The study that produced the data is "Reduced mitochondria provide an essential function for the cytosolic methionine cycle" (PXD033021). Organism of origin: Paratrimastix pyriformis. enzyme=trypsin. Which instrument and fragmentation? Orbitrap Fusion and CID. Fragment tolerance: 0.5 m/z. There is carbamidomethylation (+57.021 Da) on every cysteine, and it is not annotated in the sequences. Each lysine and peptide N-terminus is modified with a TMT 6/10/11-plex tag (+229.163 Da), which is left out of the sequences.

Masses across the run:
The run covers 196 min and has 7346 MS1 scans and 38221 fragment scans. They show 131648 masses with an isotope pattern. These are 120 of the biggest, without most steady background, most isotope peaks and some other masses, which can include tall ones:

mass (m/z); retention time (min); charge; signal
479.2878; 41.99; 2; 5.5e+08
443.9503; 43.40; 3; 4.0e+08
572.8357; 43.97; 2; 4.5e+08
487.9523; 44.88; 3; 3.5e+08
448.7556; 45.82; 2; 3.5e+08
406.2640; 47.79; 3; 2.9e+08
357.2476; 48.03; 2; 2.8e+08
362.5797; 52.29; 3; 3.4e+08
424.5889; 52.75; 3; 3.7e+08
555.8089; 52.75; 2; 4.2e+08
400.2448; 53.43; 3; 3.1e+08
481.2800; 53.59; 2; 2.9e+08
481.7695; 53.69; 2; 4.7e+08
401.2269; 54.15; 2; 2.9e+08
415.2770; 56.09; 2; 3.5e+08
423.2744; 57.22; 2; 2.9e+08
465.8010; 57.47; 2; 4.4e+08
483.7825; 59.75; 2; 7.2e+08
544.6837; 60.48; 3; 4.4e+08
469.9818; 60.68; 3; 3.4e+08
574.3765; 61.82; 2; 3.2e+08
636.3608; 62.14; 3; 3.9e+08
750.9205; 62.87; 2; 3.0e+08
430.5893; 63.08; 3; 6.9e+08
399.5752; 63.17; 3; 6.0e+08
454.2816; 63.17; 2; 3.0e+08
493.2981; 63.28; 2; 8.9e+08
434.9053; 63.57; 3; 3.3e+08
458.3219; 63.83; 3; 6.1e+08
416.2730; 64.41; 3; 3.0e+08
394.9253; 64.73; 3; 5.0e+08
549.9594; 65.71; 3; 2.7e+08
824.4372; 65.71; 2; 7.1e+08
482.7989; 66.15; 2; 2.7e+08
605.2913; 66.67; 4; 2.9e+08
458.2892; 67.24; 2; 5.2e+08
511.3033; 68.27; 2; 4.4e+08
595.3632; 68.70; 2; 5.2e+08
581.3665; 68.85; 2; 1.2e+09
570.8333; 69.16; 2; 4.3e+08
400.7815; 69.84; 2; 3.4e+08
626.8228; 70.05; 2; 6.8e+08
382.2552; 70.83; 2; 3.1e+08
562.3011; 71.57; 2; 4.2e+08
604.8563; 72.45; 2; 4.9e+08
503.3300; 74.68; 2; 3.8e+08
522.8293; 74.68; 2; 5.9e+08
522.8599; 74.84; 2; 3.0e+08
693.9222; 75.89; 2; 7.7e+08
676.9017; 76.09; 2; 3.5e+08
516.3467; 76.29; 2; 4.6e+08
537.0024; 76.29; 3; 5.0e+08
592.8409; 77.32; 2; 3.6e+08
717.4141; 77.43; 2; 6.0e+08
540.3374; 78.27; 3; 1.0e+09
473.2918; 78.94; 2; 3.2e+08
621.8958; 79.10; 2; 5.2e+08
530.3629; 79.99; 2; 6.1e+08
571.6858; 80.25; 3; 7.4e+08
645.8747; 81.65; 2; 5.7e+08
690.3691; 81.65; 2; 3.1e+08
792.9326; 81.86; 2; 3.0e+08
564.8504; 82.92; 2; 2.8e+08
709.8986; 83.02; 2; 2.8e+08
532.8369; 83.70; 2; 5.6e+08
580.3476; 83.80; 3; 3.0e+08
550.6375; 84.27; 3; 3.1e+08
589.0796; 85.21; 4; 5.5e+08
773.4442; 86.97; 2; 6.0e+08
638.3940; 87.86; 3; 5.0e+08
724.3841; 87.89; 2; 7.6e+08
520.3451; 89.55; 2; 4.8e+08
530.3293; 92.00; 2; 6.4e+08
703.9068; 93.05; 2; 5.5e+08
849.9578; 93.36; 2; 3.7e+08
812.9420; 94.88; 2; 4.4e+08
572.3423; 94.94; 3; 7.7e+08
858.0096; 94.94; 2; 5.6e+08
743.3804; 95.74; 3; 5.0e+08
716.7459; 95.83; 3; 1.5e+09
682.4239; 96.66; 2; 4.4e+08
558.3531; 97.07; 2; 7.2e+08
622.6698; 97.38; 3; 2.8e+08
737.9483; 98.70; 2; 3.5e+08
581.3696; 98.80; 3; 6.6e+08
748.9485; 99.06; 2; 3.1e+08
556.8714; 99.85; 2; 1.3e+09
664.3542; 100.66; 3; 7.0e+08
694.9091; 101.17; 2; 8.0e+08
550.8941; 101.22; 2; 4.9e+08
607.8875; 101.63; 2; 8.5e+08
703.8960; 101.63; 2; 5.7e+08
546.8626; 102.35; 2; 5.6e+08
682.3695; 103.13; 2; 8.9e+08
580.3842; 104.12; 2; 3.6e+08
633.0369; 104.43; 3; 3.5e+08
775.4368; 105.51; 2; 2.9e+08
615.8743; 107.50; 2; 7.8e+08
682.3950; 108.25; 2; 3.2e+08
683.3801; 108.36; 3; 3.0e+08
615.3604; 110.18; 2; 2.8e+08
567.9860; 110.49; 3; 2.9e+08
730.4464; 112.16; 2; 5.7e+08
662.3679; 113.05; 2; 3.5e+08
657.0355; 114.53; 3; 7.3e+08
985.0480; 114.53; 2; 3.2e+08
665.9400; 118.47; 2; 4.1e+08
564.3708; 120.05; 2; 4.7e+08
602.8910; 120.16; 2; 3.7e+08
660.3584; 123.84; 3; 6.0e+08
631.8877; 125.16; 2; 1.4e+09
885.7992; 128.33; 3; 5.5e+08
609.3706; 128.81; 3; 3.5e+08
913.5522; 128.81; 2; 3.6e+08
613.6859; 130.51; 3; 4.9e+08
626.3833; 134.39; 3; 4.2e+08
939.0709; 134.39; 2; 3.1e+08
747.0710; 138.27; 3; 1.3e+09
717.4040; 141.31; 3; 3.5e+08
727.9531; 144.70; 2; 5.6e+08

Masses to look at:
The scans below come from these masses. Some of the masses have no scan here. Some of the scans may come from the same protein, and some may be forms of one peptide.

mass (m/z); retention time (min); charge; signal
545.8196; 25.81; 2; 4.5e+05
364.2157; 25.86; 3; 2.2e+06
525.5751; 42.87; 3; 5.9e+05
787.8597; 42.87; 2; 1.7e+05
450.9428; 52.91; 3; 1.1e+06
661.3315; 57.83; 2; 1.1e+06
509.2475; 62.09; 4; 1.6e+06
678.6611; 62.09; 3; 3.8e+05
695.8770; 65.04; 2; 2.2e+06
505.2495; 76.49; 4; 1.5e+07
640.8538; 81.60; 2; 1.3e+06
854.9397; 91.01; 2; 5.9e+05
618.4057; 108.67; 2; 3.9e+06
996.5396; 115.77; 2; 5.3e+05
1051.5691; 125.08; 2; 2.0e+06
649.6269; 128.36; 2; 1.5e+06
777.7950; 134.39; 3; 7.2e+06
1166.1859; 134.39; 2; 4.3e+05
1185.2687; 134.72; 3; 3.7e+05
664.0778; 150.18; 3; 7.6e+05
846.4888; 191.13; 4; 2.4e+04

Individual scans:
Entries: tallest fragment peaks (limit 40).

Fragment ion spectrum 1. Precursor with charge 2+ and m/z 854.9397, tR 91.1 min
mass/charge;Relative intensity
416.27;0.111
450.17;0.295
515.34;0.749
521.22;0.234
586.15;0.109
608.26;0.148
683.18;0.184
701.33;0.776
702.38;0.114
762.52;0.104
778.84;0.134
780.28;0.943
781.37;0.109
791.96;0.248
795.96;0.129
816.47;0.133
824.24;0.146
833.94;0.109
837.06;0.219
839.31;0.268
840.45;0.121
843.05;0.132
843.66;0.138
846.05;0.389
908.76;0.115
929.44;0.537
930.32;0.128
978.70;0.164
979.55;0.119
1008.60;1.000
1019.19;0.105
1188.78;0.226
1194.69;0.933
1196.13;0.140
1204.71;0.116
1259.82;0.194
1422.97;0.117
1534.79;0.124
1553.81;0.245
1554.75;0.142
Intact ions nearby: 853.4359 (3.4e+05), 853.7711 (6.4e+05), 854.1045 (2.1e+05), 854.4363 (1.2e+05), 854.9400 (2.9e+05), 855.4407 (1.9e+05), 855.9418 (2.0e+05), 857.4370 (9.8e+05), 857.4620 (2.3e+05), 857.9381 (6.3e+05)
Best candidate: GYASGDLDADVAAVR, probability 99%
Source protein: Aspartate aminotransferase (PAPYR_930, A0ABQ8UXL7)
Labelled peaks: b_8+ at 1008.60 | b_6+ at 780.28 | b_10+ at 1194.69 | y_7+ at 701.33 | y_5+ at 515.34 | y_9+ at 929.44 | p-H2O++ at 846.05 | b_2+ at 450.17 | b_3+ at 521.22 | y_12+ at 1188.78 | y_13+ at 1259.82 | b_4+ at 608.26 | y_8+ at 816.47 | y_9+ 13C at 930.32 | b_14+ at 1534.79 | y_7+ 13C at 702.38 | y_4+ at 416.27 | b_6+ 13C at 781.37 | b_6-H2O+ at 762.52

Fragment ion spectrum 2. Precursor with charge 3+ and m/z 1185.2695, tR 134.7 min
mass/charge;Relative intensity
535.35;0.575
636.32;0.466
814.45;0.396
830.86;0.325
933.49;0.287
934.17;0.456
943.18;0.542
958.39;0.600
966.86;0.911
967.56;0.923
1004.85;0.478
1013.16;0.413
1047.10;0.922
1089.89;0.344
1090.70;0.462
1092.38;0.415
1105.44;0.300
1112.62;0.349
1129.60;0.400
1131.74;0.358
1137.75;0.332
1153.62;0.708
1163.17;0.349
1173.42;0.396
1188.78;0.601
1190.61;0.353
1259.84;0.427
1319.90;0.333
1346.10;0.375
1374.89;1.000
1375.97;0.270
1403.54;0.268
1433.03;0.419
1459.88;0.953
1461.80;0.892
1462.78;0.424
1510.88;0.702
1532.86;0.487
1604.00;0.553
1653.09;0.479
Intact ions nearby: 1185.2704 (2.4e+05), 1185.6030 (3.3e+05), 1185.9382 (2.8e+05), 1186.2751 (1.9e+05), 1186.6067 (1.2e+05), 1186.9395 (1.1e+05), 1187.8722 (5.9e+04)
Best candidate: VEGSVLESVTDSGSTTTAAASDAPSAALLTTTTGR, probability 90%
Source protein: Lupus brain antigen (PAPYR_366, A0ABQ8UXD1)
Labelled peaks: y_14+ at 1374.89 | b_29++ at 1459.88 | b_20++ at 1047.10 | y_15+ at 1461.80 | y_12+ at 1188.78 | y_5+ at 535.35 | y_17+ at 1604.00 | y_16+ at 1532.86 | b_33-H2O++ at 1653.09 | y_10+ at 1004.85 | y_6+ at 636.32 | b_21++ at 1090.70 | y_13+ at 1259.84 | y_15+ 13C at 1462.78 | b_9+ at 1129.60 | b_6+ at 814.45 | y_24++ at 1105.44 | y_9+ at 933.49 | y_14+ 13C at 1375.97 | b_28++ at 1403.54

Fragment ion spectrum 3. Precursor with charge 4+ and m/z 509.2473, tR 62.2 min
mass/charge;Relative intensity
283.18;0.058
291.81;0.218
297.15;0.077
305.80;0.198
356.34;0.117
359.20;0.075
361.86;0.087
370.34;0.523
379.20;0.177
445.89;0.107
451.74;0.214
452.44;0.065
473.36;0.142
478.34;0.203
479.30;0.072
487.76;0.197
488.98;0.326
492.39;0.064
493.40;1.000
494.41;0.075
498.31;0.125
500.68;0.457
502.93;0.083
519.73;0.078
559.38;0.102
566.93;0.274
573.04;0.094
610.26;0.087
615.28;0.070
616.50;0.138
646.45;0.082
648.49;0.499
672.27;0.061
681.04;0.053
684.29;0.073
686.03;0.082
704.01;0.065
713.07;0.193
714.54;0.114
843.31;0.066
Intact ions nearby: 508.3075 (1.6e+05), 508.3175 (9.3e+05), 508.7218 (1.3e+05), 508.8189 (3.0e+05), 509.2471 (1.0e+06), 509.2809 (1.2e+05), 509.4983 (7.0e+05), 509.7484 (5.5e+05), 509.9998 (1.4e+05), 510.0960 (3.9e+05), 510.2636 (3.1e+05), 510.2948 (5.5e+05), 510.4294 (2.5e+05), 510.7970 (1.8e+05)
Best candidate: ENHEYLEM[Oxidation]AGHVGFR, probability 99%
Source protein: Aspartate aminotransferase (PAPYR_930, A0ABQ8UXL7)
Labelled peaks: b_4++ at 370.34 | y_11++ at 648.49 | y_10++ at 566.93 | b_5++ at 451.74 | y_4+ at 478.34 | b_3++ at 305.80 | y_12++ at 713.07 | y_3+ at 379.20 | b_2+ at 473.36 | y_8++ at 445.89 | y_14+++ at 559.38 | b_7++ at 573.04 | b_3+ at 610.26 | b_8++ at 646.45 | b_1+ at 359.20 | y_4+ 13C at 479.30 | y_5+ at 615.28 | y_12-H2O++ at 704.01 | y_6+ at 672.27

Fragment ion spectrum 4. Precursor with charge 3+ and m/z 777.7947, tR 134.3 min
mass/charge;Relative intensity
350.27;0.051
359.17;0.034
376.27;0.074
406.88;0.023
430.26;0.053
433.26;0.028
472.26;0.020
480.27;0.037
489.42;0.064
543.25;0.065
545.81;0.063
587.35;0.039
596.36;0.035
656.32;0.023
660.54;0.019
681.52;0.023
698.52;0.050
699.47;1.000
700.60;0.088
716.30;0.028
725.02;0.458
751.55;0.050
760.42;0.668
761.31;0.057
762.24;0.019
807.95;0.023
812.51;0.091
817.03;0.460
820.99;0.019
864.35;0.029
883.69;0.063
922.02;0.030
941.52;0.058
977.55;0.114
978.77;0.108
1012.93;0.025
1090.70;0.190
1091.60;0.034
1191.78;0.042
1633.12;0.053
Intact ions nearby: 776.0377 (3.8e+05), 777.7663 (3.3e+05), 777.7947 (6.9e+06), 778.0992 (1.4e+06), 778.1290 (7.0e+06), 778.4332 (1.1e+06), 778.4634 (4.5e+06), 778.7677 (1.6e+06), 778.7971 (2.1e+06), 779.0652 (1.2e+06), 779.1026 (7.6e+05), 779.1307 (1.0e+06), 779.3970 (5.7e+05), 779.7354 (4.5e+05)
Best candidate: GYANQTLITQEALPILK, probability 99%
Source protein: NADH:flavin oxidoreductase (PAPYR_4020, A0ABQ8UNS5)
Labelled peaks: y_4+ at 699.47 | b_12++ at 760.42 | b_13++ at 817.03 | b_11++ at 725.02 | b_8+ at 1090.70 | b_7+ at 977.55 | y_5+ at 812.51 | y_4+ 13C at 700.60 | y_1+ at 376.27 | y_2+ at 489.42 | b_8++ at 545.81 | y_6+ at 883.69 | y_15++ at 941.52 | b_13+ at 1633.12 | y_4++ at 350.27 | b_12-H2O++ at 751.55 | b_9+ at 1191.78 | b_9-H2O++ at 587.35 | b_9++ at 596.36 | b_8+ 13C at 1091.60 | b_15++ at 922.02 | b_6+ at 864.35 | y_7+ at 1012.93 | y_5++ at 406.88 | b_13-H2O++ at 807.95 | y_4-H2O+ at 681.52

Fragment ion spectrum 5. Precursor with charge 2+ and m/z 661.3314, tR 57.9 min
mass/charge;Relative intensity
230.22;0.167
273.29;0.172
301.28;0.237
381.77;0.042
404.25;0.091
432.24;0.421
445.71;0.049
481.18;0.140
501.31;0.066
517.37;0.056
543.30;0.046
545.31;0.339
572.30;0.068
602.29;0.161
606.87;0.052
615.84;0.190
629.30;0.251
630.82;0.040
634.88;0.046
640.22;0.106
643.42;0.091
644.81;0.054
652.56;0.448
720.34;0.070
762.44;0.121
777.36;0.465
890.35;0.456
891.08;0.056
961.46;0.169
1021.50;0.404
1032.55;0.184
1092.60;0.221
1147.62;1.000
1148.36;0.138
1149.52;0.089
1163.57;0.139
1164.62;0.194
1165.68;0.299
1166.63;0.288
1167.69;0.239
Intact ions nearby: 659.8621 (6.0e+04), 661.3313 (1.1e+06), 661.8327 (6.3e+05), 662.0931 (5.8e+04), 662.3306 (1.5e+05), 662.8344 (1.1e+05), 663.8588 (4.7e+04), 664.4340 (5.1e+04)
Best candidate: AMLGCQAADR, probability 99%
Source protein: Lupus brain antigen (PAPYR_366, A0ABQ8UXD1)
Labelled peaks: b_9+ at 1147.62 | y_7+ at 777.36 | y_8+ at 890.35 | p-H2O++ at 652.56 | y_4+ or b_2+ at 432.24 | y_9+ at 1021.50 | b_3+ at 545.31 | b_1+ at 301.28 | b_8+ at 1032.55 | a_1+ at 273.29 | b_7+ at 961.46 | b_4+ at 602.29 | b_5+ at 762.44 | a_2+ at 404.25 | y_6+ at 720.34 | a_3+ at 517.37 | y_8++ at 445.71 | y_5-NH3+ at 543.30

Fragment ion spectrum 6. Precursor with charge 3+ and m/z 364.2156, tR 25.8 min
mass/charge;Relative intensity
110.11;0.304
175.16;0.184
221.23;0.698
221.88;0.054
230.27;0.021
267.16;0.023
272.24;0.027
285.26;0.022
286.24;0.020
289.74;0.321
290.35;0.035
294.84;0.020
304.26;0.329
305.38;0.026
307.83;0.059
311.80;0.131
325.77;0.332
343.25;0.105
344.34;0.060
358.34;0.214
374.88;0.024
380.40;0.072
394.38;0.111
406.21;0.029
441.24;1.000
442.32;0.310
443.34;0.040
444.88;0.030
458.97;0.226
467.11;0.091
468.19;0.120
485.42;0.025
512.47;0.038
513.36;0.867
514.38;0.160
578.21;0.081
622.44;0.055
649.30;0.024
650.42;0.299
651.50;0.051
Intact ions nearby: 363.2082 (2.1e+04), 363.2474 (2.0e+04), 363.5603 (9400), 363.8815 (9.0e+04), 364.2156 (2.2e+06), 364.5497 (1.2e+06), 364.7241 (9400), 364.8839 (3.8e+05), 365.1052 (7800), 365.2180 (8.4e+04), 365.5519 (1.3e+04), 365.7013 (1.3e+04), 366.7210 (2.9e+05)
Best candidate: LVAHHER, probability 99%
Source protein: NADH:flavin oxidoreductase (PAPYR_4020, A0ABQ8UNS5)
Labelled peaks: y_3+ at 441.24 | b_3+ at 513.36 | y_3++ at 221.23 | b_4++ at 325.77 | y_2+ at 304.26 | y_4++ at 289.74 | Imm-H at 110.11 | b_4+ at 650.42 | b_6++ at 458.97 | p-H2O+++ at 358.34 | y_1+ at 175.16 | b_3+ 13C at 514.38 | b_5++ at 394.38 | b_1+ at 343.25 | y_4+ at 578.21 | b_4+ 13C at 651.50 | a_3+ at 485.42 | y_5+ at 649.30 | y_6++ at 374.88

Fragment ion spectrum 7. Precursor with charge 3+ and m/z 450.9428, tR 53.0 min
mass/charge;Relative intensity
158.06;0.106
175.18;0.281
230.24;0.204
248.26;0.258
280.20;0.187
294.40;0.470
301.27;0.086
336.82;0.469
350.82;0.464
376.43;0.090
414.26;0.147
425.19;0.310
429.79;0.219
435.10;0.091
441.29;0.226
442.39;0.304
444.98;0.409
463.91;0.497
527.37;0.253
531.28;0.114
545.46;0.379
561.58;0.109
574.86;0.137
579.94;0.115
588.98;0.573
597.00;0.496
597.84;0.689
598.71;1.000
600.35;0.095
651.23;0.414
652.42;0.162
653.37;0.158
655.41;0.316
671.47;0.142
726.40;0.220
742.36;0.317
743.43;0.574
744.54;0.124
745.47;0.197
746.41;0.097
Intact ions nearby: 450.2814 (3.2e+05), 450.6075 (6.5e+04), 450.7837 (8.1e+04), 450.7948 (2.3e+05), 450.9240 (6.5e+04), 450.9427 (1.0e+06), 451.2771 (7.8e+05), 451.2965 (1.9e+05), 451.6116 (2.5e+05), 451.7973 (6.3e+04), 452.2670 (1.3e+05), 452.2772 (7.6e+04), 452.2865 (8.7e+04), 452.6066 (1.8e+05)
Best candidate: KIPEYSR, probability 75%
Source protein: Lupus brain antigen (PAPYR_366, A0ABQ8UXD1), if the peptide is right
Labelled peaks: b_6++ at 588.98 | b_4++ at 463.91 | b_1++ at 294.40 | b_2++ at 350.82 | y_5+ at 651.23 | p-H2O+++ at 444.98 | b_5++ at 545.46 | y_3+ at 425.19 | y_1+ at 175.18 | y_5+ 13C at 652.42 | b_6-H2O++ at 579.94 | y_1-NH3+ at 158.06

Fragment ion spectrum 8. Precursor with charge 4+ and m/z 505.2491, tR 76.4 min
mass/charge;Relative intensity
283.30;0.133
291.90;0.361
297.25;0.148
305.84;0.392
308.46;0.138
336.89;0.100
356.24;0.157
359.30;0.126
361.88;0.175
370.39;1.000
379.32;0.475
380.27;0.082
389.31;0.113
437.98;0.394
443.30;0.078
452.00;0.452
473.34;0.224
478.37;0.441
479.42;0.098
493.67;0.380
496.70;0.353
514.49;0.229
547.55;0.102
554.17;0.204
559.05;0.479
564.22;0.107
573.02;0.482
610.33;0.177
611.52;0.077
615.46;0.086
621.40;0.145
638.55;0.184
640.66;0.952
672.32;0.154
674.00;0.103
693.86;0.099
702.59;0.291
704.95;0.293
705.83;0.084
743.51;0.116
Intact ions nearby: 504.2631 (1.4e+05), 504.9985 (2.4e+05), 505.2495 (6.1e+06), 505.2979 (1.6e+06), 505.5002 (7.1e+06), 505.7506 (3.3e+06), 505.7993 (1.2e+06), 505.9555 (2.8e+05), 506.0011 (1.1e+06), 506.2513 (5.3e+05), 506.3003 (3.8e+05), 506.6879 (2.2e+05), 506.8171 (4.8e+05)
Relative to scan 3, the neutral mass is about 15.99 Da lighter. The peaks in common include that scan's b_3++, b_4++, b_5++, b_7++, y_3+, y_4+, y_5+ and y_6+. Moved by the same mass, divided by the ion's charge: scan 3's b_8++ to 638.55, y_8++ to 437.98, y_10++ to 559.05, y_11++ to 640.66, y_12++ to 704.95.
Best candidate: ENHEYLEMAGHVGFR, probability 99%
Source protein: Aspartate aminotransferase (PAPYR_930, A0ABQ8UXL7)
Labelled peaks: b_4++ at 370.39 | y_11++ at 640.66 | b_7++ at 573.02 | y_10++ at 559.05 | y_3+ at 379.32 | b_5++ at 452.00 | y_4+ at 478.37 | y_8++ at 437.98 | b_3++ at 305.84 | y_12++ at 704.95 | b_10++ at 702.59 | b_2+ at 473.34 | b_8++ at 638.55 | b_3+ at 610.33 | y_6+ at 672.32 | y_5++ at 308.46 | b_1+ at 359.30 | y_7+ at 743.51 | b_9++ at 674.00 | y_6++ at 336.89 | y_4+ 13C at 479.42 | y_5+ at 615.46 | y_3+ 13C at 380.27 | b_3+ 13C at 611.52

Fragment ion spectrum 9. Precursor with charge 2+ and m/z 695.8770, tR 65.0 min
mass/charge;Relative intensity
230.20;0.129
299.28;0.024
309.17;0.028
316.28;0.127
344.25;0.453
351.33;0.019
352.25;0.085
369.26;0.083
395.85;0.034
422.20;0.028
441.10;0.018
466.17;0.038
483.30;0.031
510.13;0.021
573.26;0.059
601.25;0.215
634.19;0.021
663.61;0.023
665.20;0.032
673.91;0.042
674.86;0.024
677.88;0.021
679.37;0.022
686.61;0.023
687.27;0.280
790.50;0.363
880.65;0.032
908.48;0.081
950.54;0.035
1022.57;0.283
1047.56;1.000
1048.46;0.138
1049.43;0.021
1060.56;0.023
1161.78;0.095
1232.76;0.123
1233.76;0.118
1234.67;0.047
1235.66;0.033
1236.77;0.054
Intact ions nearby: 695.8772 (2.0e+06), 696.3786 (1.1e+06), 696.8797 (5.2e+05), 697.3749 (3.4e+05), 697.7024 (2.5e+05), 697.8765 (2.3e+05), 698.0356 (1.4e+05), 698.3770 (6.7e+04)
Best candidate: NPCPPINPPR, probability 99%
Source protein: NADH:flavin oxidoreductase (PAPYR_4020, A0ABQ8UNS5)
Labelled peaks: y_9+ at 1047.56 | b_1+ at 344.25 | y_7+ at 790.50 | b_7+ at 1022.57 | b_3+ at 601.25 | y_9+ 13C at 1048.46 | a_1+ at 316.28 | y_3-NH3+ at 352.25 | y_3+ at 369.26 | b_6+ at 908.48 | a_3+ at 573.26 | y_8+ at 950.54 | y_7++ at 395.85 | y_4+ at 483.30 | y_3-H2O+ at 351.33

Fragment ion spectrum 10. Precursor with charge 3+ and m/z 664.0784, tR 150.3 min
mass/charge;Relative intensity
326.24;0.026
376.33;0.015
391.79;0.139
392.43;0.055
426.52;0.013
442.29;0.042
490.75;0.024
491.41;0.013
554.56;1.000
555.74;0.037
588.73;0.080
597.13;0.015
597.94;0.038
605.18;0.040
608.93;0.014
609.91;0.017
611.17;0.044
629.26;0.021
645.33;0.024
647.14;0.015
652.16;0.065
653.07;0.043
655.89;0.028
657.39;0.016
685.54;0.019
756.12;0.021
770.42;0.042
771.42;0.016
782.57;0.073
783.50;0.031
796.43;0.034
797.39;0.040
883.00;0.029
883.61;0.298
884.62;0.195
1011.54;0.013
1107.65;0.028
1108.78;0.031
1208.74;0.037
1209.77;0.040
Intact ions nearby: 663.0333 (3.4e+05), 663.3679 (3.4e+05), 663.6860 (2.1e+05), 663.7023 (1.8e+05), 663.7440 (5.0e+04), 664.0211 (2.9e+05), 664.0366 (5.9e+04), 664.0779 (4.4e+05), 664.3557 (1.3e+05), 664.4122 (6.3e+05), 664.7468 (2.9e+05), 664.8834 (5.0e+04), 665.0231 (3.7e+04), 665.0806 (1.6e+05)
Best candidate: EINAILPPMPPLVK, probability 99%
Source protein: Lupus brain antigen (PAPYR_366, A0ABQ8UXD1)
Labelled peaks: y_8++ at 554.56 | b_6+ at 883.61 | b_6+ 13C at 884.62 | y_5++ at 391.79 | y_5+ at 782.57 | y_9++ at 611.17 | b_5+ at 770.42 | b_9+ at 1208.74 | y_5+ 13C at 783.50 | y_8+ at 1107.65 | b_7++ at 490.75 | y_4+ at 685.54 | b_4+ at 657.39 | b_5+ 13C at 771.42 | y_1+ at 376.33

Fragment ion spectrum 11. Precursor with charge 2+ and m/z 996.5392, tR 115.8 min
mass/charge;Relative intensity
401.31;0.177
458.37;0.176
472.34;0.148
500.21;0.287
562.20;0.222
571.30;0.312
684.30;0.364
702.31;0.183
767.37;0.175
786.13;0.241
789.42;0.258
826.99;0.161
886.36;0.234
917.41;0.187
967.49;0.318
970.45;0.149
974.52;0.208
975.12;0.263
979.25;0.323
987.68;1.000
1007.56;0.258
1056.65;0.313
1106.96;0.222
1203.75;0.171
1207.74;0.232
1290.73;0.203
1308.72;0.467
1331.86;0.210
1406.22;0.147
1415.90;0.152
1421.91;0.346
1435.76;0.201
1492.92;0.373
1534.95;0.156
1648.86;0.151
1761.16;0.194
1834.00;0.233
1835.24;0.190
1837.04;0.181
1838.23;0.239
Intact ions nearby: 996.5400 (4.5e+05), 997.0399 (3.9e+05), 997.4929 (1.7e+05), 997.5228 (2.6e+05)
Best candidate: NGVALTTVAFGAVSQDGR, probability 99%
Source protein: NADH:flavin oxidoreductase (PAPYR_4020, A0ABQ8UNS5)
Labelled peaks: p-H2O++ at 987.68 | y_13+ at 1308.72 | y_15+ at 1492.92 | b_5+ at 684.30 | y_14+ at 1421.91 | b_8-H2O+ at 967.49 | b_9+ at 1056.65 | b_4+ at 571.30 | b_3+ at 500.21 | y_8+ at 789.42 | y_10+ at 1007.56 | b_7+ at 886.36 | y_12+ at 1207.74 | y_5+ at 562.20 | b_12+ at 1331.86 | y_13-H2O+ at 1290.73 | b_16+ at 1761.16 | b_2+ at 401.31 | y_4-NH3+ at 458.37 | b_6-H2O+ at 767.37 | b_10+ at 1203.75 | y_17+ at 1648.86 | a_3+ at 472.34

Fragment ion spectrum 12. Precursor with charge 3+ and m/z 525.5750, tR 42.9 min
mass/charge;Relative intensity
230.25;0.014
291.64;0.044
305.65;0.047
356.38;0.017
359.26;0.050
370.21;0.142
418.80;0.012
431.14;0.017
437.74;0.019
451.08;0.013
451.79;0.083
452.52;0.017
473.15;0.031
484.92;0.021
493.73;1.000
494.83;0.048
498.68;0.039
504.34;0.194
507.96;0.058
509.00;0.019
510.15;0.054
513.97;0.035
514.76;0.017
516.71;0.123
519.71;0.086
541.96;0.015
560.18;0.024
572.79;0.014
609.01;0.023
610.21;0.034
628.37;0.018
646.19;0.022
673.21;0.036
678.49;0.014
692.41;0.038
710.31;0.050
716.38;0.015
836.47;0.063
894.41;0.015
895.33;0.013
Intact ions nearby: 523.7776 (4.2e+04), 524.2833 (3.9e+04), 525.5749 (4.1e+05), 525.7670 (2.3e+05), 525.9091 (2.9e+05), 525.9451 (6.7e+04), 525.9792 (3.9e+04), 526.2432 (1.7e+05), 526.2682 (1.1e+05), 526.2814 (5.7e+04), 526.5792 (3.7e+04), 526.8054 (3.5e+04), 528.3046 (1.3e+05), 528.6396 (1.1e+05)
Against scan 3, the neutral mass is about 459.26 Da lighter. The peaks in common include scan 3's b_1+, b_2+, b_3+, b_3++, b_4++, b_5++ and b_8++.
Best candidate: ENHEYLEM[Oxidation]AGH, probability 99%
Source protein: Aspartate aminotransferase (PAPYR_930, A0ABQ8UXL7)
Labelled peaks: b_4++ at 370.21 | p-H2O+++ at 519.71 | b_5++ at 451.79 | y_7+ at 836.47 | b_1+ at 359.26 | b_10++ at 710.31 | b_3++ at 305.65 | y_6+ at 673.21 | b_3+ at 610.21 | b_2+ at 473.15 | y_5+ at 560.18 | y_10++ at 609.01 | b_8++ at 646.19

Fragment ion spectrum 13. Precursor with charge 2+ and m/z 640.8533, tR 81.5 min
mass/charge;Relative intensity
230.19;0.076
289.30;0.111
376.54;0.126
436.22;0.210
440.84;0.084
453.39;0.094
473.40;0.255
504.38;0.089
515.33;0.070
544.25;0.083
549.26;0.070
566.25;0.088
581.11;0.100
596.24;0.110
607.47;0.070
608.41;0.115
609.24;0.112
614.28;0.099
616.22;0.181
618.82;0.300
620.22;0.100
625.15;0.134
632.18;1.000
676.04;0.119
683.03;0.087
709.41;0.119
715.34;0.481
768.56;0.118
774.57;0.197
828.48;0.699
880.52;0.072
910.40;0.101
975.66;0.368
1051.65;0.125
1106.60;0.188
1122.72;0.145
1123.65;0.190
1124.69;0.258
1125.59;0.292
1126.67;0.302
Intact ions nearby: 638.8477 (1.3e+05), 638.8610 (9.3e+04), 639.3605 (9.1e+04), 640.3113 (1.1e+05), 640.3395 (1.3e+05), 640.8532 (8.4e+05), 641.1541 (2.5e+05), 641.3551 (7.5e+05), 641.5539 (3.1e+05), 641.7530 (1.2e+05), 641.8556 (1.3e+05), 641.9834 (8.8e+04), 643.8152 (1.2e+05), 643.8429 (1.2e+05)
Best candidate: GNNTVIFMR, probability 99%
Source protein: Lupus brain antigen (PAPYR_366, A0ABQ8UXD1)
Labelled peaks: p-H2O++ at 632.18 | b_6+ at 828.48 | b_5+ at 715.34 | b_7+ at 975.66 | y_3-NH3+ at 436.22 | b_8+ at 1106.60 | b_4+ at 616.22 | y_4+ at 566.25 | y_7++ at 440.84 | y_7+ at 880.52 | b_3+ at 515.33 | y_4-NH3+ at 549.26

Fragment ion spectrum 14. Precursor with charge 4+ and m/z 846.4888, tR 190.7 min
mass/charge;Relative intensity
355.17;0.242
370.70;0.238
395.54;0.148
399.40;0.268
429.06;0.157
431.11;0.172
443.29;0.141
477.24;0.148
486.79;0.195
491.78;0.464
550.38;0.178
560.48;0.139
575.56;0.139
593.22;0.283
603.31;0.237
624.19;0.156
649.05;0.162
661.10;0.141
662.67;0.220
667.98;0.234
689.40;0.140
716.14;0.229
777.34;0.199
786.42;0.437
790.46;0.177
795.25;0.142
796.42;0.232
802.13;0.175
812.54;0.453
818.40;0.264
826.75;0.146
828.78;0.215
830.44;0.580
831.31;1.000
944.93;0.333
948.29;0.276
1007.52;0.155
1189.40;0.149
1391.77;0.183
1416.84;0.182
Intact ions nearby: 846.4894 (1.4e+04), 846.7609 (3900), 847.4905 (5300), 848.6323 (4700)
Best candidate: no peptide assigned

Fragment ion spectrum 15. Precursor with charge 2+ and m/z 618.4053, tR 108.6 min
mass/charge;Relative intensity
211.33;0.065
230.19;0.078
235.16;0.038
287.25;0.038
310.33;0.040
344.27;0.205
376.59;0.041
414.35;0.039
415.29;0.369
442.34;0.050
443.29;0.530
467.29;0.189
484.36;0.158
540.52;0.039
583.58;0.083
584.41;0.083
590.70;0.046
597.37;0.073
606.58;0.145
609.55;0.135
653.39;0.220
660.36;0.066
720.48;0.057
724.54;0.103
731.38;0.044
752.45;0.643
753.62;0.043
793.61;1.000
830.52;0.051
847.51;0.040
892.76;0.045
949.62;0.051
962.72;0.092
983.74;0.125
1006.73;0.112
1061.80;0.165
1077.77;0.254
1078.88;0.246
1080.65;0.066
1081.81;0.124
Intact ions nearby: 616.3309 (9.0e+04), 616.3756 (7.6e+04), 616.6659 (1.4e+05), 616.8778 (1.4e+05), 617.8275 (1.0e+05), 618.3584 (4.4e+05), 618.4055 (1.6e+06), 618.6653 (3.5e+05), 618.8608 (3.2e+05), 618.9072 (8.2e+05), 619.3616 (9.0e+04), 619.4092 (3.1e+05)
Best candidate: GGVPLVPLVR, probability 99%
Source protein: NADH:flavin oxidoreductase (PAPYR_4020, A0ABQ8UNS5)
Labelled peaks: y_7+ at 793.61 | b_6+ at 752.45 | b_3+ at 443.29 | a_3+ at 415.29 | b_5+ at 653.39 | b_2+ at 344.27 | y_4-NH3+ at 467.29 | b_9+ at 1061.80 | y_4+ at 484.36 | p-H2O++ at 609.55 | a_6+ at 724.54 | b_8+ at 962.72 | y_5+ at 583.58 | y_9+ at 949.62 | y_8+ at 892.76 | b_6+ 13C at 753.62 | b_4+ at 540.52 | b_1+ at 287.25

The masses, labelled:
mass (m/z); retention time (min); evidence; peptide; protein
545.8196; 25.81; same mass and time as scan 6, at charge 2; LVAHHER; NADH:flavin oxidoreductase (A0ABQ8UNS5)
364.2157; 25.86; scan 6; LVAHHER; NADH:flavin oxidoreductase (A0ABQ8UNS5)
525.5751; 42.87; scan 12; ENHEYLEM[Oxidation]AGH; Aspartate aminotransferase (A0ABQ8UXL7)
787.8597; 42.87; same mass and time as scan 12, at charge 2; ENHEYLEM[Oxidation]AGH; Aspartate aminotransferase (A0ABQ8UXL7)
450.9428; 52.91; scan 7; KIPEYSR (uncertain); Lupus brain antigen (A0ABQ8UXD1), if the peptide is right
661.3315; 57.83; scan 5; AMLGCQAADR; Lupus brain antigen (A0ABQ8UXD1)
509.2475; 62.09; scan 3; ENHEYLEM[Oxidation]AGHVGFR; Aspartate aminotransferase (A0ABQ8UXL7)
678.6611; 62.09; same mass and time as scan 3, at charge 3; ENHEYLEM[Oxidation]AGHVGFR; Aspartate aminotransferase (A0ABQ8UXL7)
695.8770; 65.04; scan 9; NPCPPINPPR; NADH:flavin oxidoreductase (A0ABQ8UNS5)
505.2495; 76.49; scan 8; ENHEYLEMAGHVGFR; Aspartate aminotransferase (A0ABQ8UXL7)
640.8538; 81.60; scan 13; GNNTVIFMR; Lupus brain antigen (A0ABQ8UXD1)
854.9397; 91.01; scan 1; GYASGDLDADVAAVR; Aspartate aminotransferase (A0ABQ8UXL7)
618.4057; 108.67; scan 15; GGVPLVPLVR; NADH:flavin oxidoreductase (A0ABQ8UNS5)
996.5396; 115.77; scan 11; NGVALTTVAFGAVSQDGR; NADH:flavin oxidoreductase (A0ABQ8UNS5)
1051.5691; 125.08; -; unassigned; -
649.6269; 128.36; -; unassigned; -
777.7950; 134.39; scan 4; GYANQTLITQEALPILK; NADH:flavin oxidoreductase (A0ABQ8UNS5)
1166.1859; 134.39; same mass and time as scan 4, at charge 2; GYANQTLITQEALPILK; NADH:flavin oxidoreductase (A0ABQ8UNS5)
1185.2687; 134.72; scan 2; VEGSVLESVTDSGSTTTAAASDAPSAALLTTTTGR; Lupus brain antigen (A0ABQ8UXD1)
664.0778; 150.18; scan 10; EINAILPPMPPLVK; Lupus brain antigen (A0ABQ8UXD1)
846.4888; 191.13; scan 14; unassigned; -

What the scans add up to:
- Scans 1, 3, 8 and 12: 3 peptides of Aspartate aminotransferase (PAPYR_930, A0ABQ8UXL7). These scans cover residues 77-91 and 228-242 of its 416 residues.
- Scans 2, 5, 10 and 13: 4 peptides of Lupus brain antigen (PAPYR_366, A0ABQ8UXD1). These scans cover residues 109-117, 176-189, 487-521 and 2168-2177 of its 2636 residues. Scan 7 may belong here too.
- Scans 4, 6, 9, 11 and 15: 5 peptides of NADH:flavin oxidoreductase (PAPYR_4020, A0ABQ8UNS5). These scans cover residues 87-96, 132-138, 142-176 and 360-369 of its 1690 residues.